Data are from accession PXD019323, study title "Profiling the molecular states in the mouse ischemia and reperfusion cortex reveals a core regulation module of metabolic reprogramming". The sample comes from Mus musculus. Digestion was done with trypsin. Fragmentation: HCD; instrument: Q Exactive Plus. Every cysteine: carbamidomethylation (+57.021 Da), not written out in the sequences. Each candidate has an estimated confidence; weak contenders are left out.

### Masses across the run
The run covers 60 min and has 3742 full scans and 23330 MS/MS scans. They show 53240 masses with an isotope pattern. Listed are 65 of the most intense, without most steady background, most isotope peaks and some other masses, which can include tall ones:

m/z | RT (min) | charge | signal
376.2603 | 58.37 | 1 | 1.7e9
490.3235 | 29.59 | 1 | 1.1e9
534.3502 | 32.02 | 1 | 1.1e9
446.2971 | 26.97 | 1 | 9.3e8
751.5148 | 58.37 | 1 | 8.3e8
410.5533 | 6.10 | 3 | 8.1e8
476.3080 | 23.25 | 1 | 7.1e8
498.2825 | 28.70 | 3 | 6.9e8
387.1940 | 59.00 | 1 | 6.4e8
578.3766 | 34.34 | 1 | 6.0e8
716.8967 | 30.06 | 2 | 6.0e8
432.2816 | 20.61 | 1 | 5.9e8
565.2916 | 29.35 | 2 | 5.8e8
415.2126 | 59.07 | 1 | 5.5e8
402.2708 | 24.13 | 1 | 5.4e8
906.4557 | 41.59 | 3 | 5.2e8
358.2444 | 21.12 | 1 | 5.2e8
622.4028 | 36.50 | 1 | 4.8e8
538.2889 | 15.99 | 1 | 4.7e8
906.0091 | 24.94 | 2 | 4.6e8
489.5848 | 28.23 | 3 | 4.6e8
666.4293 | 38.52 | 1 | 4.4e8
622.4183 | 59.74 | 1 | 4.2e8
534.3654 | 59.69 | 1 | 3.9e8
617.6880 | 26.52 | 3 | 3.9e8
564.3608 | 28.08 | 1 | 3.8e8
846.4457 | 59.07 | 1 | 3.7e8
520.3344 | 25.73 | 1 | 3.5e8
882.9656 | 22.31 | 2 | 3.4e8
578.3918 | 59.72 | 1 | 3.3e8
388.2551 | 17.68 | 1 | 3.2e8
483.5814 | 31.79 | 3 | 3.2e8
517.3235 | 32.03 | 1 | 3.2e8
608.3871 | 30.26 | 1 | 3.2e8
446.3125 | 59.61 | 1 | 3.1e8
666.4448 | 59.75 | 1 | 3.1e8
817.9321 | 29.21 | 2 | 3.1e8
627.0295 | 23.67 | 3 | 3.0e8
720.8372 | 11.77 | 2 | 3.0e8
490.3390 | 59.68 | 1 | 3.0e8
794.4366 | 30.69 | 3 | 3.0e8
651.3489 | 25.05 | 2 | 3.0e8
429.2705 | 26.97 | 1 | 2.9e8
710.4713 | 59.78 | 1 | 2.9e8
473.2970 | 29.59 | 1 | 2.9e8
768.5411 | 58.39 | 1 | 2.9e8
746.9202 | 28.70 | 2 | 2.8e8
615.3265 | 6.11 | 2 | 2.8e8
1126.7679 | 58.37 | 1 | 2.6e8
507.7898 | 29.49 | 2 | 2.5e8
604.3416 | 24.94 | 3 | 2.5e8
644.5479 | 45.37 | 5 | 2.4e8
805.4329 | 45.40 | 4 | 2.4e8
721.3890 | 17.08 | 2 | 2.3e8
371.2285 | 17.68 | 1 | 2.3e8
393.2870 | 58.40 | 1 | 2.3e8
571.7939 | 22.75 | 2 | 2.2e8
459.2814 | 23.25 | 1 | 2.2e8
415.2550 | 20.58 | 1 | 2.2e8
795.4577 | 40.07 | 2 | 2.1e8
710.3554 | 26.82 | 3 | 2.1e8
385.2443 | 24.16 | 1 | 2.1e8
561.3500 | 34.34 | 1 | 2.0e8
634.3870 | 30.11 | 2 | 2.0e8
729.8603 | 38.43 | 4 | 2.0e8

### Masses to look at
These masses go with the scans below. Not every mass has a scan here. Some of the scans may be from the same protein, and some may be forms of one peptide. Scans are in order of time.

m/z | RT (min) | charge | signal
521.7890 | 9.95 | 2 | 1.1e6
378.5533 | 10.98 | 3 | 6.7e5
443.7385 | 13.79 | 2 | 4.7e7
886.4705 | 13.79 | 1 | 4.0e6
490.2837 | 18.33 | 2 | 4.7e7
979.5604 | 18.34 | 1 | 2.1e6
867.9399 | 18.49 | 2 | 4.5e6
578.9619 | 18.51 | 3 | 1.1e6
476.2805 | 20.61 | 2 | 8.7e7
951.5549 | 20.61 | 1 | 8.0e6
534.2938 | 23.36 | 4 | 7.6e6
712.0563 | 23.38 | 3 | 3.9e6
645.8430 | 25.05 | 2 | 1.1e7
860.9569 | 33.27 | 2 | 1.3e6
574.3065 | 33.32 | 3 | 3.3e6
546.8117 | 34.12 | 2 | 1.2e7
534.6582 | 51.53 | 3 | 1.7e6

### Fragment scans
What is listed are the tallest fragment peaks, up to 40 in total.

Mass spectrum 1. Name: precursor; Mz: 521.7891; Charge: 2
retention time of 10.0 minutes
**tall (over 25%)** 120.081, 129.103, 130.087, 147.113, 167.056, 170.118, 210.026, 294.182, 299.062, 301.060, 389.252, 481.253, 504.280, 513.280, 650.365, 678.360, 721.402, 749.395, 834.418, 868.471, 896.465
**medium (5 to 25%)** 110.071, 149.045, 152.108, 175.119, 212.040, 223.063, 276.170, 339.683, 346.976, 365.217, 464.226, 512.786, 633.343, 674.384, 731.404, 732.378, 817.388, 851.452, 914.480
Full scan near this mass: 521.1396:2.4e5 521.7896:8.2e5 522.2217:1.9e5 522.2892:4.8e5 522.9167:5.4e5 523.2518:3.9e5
Likeliest peptide: RSYGK(hib)AFK
P(correct): 90%
Also possible: nothing close
Matched peaks:
120.081,immonium F
129.103,y1-H2O
130.087,y1-NH3
147.113,y1
276.170,y2-H2O
294.182,y2
339.683,b5²⁺
365.217,y3
464.226,b4
512.786,prec-H2O²⁺
513.280,prec-NH3²⁺
650.365,a5
678.360,b5
721.402,a6
749.395,b6
868.471,a7
896.465,b7

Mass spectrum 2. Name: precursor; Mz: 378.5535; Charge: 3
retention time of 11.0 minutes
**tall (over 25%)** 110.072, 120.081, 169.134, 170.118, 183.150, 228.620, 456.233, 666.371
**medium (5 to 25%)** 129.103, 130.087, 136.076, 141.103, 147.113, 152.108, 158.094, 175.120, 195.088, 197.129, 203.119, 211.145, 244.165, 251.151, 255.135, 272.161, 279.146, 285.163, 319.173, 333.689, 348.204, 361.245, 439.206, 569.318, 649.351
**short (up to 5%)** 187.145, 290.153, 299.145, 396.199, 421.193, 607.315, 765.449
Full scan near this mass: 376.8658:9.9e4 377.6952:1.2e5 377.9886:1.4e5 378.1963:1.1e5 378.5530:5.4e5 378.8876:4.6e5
Likeliest peptide: GK(hib)PVPIHGSR
P(correct): 90%
Also possible: nothing close
Matched peaks:
110.072,immonium H
158.094,y1-NH3
169.134,int PV-CO
175.120,y1
183.150,int PI-CO
195.088,int HG
197.129,int PV
211.145,int PI
228.620,y4²⁺
244.165,a2
251.151,int IH
255.135,b2-NH3
272.161,b2
285.163,y5²⁺
319.173,y3
333.689,y6²⁺
348.204,int PIH
439.206,y4-NH3
456.233,y4
569.318,y5
666.371,y6

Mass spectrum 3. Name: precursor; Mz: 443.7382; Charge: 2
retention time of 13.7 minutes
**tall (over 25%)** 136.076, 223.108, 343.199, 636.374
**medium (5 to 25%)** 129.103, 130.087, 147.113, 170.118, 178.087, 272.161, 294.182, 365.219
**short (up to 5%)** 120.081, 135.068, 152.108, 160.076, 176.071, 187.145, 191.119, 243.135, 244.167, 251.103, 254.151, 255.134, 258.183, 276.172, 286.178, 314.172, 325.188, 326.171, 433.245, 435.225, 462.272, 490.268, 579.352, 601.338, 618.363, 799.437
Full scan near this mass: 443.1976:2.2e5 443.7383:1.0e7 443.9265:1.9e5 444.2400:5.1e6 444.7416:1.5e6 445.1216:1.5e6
Against scan 1, this peptide measures about 156.10 Da lighter. Recurring here: scan 1's y1, y2 and y3.
Likeliest peptide: SYGK(hib)AFK
P(correct): 90%
Also possible: nothing close
Matched peaks:
120.081,immonium F
129.103,y1-H2O
130.087,y1-NH3
136.076,immonium Y
147.113,y1
223.108,a2
244.167,int GK(hib)-CO
251.103,b2
258.183,int K(hib)A-CO
272.161,int GK(hib)
276.172,y2-H2O
286.178,int K(hib)A
294.182,y2
343.199,int GK(hib)A
365.219,y3
433.245,int K(hib)AF
435.225,prec-NH3²⁺
490.268,int GK(hib)AF
579.352,y4
636.374,y5
799.437,y6

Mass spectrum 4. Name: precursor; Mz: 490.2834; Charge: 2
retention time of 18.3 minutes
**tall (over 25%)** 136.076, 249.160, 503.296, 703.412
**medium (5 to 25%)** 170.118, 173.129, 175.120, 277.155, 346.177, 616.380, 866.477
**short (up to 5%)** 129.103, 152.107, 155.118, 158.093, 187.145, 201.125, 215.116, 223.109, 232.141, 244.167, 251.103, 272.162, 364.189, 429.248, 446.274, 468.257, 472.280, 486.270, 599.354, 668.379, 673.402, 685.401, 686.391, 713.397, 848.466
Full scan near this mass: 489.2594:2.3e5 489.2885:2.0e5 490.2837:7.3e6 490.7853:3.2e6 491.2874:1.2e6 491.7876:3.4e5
Likeliest peptide: LYSLGK(hib)GR
P(correct): 90%
Also possible: nothing close
Matched peaks:
136.076,immonium Y
158.093,y1-NH3
173.129,int SL-CO
175.120,y1
201.125,int SL
215.116,y2-NH3
223.109,int YS-CO
232.141,y2
244.167,int GK(hib)-CO
249.160,a2
251.103,int YS
272.162,int GK(hib)
277.155,b2
346.177,b3-H2O
364.189,b3
429.248,y3-NH3
446.274,y3
472.280,int SLGK(hib)
486.270,y4-NH3
503.296,y4
599.354,y5-NH3
616.380,y5
685.401,y6-H2O
686.391,y6-NH3
703.412,y6
848.466,y7-H2O
866.477,y7

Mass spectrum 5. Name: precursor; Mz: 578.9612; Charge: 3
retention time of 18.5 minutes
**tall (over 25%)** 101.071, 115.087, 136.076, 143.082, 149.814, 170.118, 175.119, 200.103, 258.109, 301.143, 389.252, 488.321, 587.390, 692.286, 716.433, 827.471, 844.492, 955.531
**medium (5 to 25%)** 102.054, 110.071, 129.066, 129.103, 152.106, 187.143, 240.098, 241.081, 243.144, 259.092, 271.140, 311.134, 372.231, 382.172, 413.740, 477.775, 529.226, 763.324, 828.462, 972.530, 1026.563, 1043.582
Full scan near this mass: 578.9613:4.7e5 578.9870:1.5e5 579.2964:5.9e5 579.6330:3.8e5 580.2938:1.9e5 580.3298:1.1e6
Likeliest peptide: AAGAEEYAQQEVVK(hib)R
P(correct): 90%
Also possible: nothing close
Matched peaks:
101.071,immonium Q
102.054,immonium E
115.087,a2
129.066,int AG
136.076,immonium Y
143.082,b2
175.119,y1
200.103,b3
240.098,int QE-H2O
241.081,int EE-H2O
243.144,a4
258.109,int QE
259.092,int EE
271.140,b4
382.172,b5-H2O
389.252,y2
413.740,y6-H2O²⁺
477.775,y7-H2O²⁺
488.321,y3
529.226,b6
587.390,y4
692.286,b7
716.433,y5
763.324,b8
827.471,y6-NH3
844.492,y6
955.531,y7-NH3
1026.563,y8-NH3
1043.582,y8

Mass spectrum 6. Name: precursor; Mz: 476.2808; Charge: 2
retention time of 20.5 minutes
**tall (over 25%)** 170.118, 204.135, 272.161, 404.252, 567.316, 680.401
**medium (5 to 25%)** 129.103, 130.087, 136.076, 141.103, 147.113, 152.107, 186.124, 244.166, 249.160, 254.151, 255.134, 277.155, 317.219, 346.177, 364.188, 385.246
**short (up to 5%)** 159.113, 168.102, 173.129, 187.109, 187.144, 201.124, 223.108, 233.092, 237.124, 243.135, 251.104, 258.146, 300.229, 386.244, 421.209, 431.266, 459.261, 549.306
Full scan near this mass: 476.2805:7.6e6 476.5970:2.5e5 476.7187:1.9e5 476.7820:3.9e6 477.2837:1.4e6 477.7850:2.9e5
Likeliest peptide: GK(hib)LYSLGK
P(correct): 90%
Also possible: nothing close
Matched peaks:
129.103,y1-H2O
130.087,y1-NH3
136.076,immonium Y
147.113,y1
173.129,int SL-CO
186.124,y2-H2O
187.109,y2-NH3
201.124,int SL
204.135,y2
223.108,int YS-CO
233.092,int YS-H2O
244.166,a2
249.160,int LY-CO
251.104,int YS
254.151,b2-H2O
255.134,b2-NH3
258.146,int SLG
272.161,b2
277.155,int LY
317.219,y3
346.177,int LYS-H2O
364.188,int LYS
385.246,b3
386.244,y4-H2O
404.252,y4
421.209,int YSLG
549.306,y5-H2O
567.316,y5
680.401,y6

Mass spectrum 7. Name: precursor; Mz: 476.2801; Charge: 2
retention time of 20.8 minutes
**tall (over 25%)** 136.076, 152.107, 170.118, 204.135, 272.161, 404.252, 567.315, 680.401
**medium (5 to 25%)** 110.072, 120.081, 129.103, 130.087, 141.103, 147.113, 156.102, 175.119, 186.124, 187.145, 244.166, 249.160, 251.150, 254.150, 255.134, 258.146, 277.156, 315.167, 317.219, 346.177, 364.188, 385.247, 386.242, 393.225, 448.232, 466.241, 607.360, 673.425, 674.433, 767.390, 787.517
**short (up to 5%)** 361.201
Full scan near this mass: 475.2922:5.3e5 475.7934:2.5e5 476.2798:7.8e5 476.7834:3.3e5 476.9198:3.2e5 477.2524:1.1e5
The same precursor as scan 6 and at about the same time. Shared peaks include scan 6's b2, b3, y1, y2, y3, y4, y5 and y6.
Likeliest peptide: GK(hib)LYSLGK
P(correct): 90%
Also possible: nothing close
Matched peaks:
129.103,y1-H2O
130.087,y1-NH3
136.076,immonium Y
147.113,y1
186.124,y2-H2O
204.135,y2
244.166,a2
249.160,int LY-CO
254.150,b2-H2O
255.134,b2-NH3
258.146,int SLG
272.161,b2
277.156,int LY
317.219,y3
346.177,int LYS-H2O
364.188,int LYS
385.247,b3
386.242,y4-H2O
404.252,y4
567.315,y5
680.401,y6

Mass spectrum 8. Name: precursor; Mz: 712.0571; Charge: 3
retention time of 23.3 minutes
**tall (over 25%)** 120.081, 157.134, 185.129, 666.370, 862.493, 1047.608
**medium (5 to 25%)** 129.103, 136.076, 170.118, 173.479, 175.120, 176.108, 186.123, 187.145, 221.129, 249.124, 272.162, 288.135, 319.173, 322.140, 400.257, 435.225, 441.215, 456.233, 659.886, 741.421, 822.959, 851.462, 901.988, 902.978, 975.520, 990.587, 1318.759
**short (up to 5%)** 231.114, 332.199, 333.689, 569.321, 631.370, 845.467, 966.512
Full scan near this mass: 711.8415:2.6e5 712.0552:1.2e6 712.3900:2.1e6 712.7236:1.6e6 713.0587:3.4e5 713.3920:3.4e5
Relative to scan 2, this peptide measures about 1000.51 Da heavier. The peaks in common include scan 2's y1, y3, y4, y5, y6 and y6²⁺.
Likeliest peptide: AIFTGYYGK(hib)GKPVPIHGSR
P(correct): 90%
Also possible: nothing close
Matched peaks:
120.081,immonium F
136.076,immonium Y
157.134,a2
175.120,y1
185.129,b2
186.123,int GK
221.129,int FT-CO
231.114,int FT-H2O
249.124,int FT
272.162,int GK(hib)
319.173,y3
322.140,int TGY
332.199,b3
333.689,y6²⁺
400.257,int K(hib)GK
435.225,int YGK(hib)
456.233,y4
569.321,y5
631.370,y11²⁺
659.886,y12²⁺
666.370,y6
741.421,y13²⁺
845.467,y8-NH3
851.462,y15²⁺
862.493,y8
901.988,y16²⁺
966.512,y17-H2O²⁺
975.520,y17²⁺
990.587,y9
1047.608,y10
1318.759,y12

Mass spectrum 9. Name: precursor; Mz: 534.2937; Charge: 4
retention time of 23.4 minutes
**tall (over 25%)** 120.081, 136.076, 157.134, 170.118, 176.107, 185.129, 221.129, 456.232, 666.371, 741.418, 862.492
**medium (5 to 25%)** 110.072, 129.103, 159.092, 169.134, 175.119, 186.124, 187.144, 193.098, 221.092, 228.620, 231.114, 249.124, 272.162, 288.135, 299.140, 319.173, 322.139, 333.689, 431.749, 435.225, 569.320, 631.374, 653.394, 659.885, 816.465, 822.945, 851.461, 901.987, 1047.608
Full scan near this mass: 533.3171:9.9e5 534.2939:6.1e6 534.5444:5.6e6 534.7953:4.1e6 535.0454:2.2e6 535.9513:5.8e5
The same neutral mass as scan 8, at another charge and at about the same time. The peaks in common include scan 8's y6²⁺, y8, y10, y11²⁺, y12²⁺, y13²⁺, y15²⁺ and y16²⁺.
Likeliest peptide: AIFTGYYGK(hib)GKPVPIHGSR
P(correct): 85%
Also possible: nothing close
Matched peaks:
110.072,immonium H
120.081,immonium F
136.076,immonium Y
157.134,a2
175.119,y1
185.129,b2
186.124,int GK
193.098,int GY-CO
221.092,int GY
221.129,int FT-CO
228.620,y4²⁺
231.114,int FT-H2O
249.124,int FT
272.162,int GK(hib)
319.173,y3
322.139,int TGY
333.689,y6²⁺
431.749,y8²⁺
435.225,int YGK(hib)
456.232,y4
569.320,y5
631.374,y11²⁺
659.885,y12²⁺
666.371,y6
741.418,y13²⁺
822.945,y14²⁺
851.461,y15²⁺
862.492,y8
901.987,y16²⁺
1047.608,y10

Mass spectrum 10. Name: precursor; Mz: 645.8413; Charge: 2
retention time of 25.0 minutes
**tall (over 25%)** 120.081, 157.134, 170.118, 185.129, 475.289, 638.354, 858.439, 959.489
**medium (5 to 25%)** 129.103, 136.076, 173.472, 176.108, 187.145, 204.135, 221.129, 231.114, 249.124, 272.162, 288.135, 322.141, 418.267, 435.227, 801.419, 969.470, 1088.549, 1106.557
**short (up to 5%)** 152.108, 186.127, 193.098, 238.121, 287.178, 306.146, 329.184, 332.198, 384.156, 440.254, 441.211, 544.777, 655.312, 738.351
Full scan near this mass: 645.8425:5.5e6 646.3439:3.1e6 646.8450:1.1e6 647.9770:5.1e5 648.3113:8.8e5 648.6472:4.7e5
Compared with scan 8, this peptide measures about 843.48 Da lighter. Shared peaks include that scan's b2 and b3. Shifted by that mass: that scan's y12 to 475.289 (y4 here).
Likeliest peptide: AIFTGYYGK(hib)GK
P(correct): 90%
Also possible: nothing close
Matched peaks:
120.081,immonium F
129.103,y1-H2O
136.076,immonium Y
157.134,a2
185.129,b2
204.135,y2
221.129,int FT-CO
231.114,int FT-H2O
249.124,int FT
272.162,int GK(hib)
288.135,int FTG-H2O
306.146,int FTG
322.141,int TGY
329.184,int GK(hib)G
332.198,b3
384.156,int GYY
418.267,y3
435.227,int YGK(hib)
475.289,y4
544.777,y9-H2O²⁺
638.354,y5
801.419,y6
858.439,y7
959.489,y8
1088.549,y9-H2O
1106.557,y9

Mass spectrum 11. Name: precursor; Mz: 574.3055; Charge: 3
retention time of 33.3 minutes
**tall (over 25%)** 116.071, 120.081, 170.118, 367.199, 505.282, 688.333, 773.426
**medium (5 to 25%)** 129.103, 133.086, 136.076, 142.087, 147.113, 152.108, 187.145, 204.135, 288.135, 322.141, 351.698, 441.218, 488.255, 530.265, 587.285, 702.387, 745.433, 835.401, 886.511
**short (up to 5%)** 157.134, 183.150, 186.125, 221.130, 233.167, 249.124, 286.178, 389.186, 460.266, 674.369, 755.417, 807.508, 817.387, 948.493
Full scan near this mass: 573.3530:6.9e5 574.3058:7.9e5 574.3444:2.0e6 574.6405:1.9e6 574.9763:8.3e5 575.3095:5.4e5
Likeliest peptide: KMEVK(hib)AIFTGYYGK
P(correct): 90%
Also possible: nothing close
Matched peaks:
120.081,immonium F
129.103,y1-H2O
136.076,immonium Y
147.113,y1
186.125,y2-H2O
204.135,y2
221.130,int FT-CO
249.124,int FT
286.178,int K(hib)A
322.141,int TGY
351.698,b5²⁺
367.199,y3
389.186,b3
488.255,b4
530.265,y4
587.285,y5
688.333,y6
702.387,b5
745.433,a6
755.417,b6-H2O
773.426,b6
817.387,y7-H2O
835.401,y7
886.511,b7
948.493,y8

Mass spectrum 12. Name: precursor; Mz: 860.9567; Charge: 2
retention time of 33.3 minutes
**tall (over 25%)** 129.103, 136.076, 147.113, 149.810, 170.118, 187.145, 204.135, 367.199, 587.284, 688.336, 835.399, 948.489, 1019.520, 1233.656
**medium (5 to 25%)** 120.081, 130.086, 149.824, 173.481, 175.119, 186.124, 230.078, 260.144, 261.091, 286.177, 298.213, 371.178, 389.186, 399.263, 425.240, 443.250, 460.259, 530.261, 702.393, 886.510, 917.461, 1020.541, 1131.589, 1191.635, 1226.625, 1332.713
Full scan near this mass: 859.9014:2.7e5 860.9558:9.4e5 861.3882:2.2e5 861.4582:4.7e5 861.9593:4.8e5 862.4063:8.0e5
Same neutral mass as scan 11, in a different charge state and at about the same time. Shared peaks include that scan's y1, y2, y3, y4, y5, y6, y7 and y8.
Likeliest peptide: KMEVK(hib)AIFTGYYGK
P(correct): 90%
Also possible: nothing close
Matched peaks:
120.081,immonium F
129.103,y1-H2O
130.086,y1-NH3
136.076,immonium Y
147.113,y1
186.124,y2-H2O
204.135,y2
260.144,b2
261.091,int ME
286.177,int K(hib)A
367.199,y3
371.178,b3-H2O
389.186,b3
399.263,int K(hib)AI
425.240,int EVK(hib)-H2O
443.250,int EVK(hib)
530.261,y4
587.284,y5
688.336,y6
702.393,b5
835.399,y7
886.510,b7
948.489,y8
1019.520,y9
1191.635,b10
1233.656,y10
1332.713,y11

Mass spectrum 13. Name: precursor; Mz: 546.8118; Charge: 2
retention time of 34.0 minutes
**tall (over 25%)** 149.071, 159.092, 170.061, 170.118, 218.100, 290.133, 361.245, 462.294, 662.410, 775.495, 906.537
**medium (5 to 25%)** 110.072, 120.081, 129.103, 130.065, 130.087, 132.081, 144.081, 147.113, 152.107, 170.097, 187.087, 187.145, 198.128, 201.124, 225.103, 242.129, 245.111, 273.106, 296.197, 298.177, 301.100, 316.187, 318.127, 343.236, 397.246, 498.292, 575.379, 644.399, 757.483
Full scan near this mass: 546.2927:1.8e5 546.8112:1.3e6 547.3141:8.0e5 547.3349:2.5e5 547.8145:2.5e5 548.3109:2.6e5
Likeliest peptide: WMLSLTK(hib)K
P(correct): 90%
Also possible: nothing close
Matched peaks:
129.103,y1-H2O
130.087,y1-NH3
147.113,y1
159.092,immonium W
201.124,int LS
290.133,a2
298.177,int TK(hib)-H2O
316.187,int TK(hib)
318.127,b2
343.236,y2-H2O
361.245,y2
462.294,y3
575.379,y4
644.399,y5-H2O
662.410,y5
757.483,y6-H2O
775.495,y6
906.537,y7

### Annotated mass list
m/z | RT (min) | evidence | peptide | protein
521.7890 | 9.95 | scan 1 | RSYGK(hib)AFK | Cnp
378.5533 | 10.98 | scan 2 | GK(hib)PVPIHGSR | Cnp
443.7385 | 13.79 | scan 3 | SYGK(hib)AFK | Cnp
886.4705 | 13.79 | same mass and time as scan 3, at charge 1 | SYGK(hib)AFK | Cnp
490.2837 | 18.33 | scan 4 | LYSLGK(hib)GR | Cnp
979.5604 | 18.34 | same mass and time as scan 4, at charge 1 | LYSLGK(hib)GR | Cnp
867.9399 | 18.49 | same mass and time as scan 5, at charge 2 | AAGAEEYAQQEVVK(hib)R | Cnp
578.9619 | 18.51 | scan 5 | AAGAEEYAQQEVVK(hib)R | Cnp
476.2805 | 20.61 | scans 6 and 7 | GK(hib)LYSLGK | Cnp
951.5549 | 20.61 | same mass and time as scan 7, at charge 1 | GK(hib)LYSLGK | Cnp
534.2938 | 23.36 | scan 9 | AIFTGYYGK(hib)GKPVPIHGSR | Cnp
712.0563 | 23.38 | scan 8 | AIFTGYYGK(hib)GKPVPIHGSR | Cnp
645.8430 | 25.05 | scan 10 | AIFTGYYGK(hib)GK | Cnp
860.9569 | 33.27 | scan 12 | KMEVK(hib)AIFTGYYGK | Cnp
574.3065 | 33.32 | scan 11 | KMEVK(hib)AIFTGYYGK | Cnp
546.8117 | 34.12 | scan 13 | WMLSLTK(hib)K | Cnp
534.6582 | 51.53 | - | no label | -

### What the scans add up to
- Scans 1, 2, 3, 4, 5, 6, 7, 8, 9, 10, 11, 12 and 13: 10 peptides of 2',3'-cyclic-nucleotide 3'-phosphodiesterase (Cnp, P16330). These scans cover residues 261-282 and 369-409 of its 420 residues.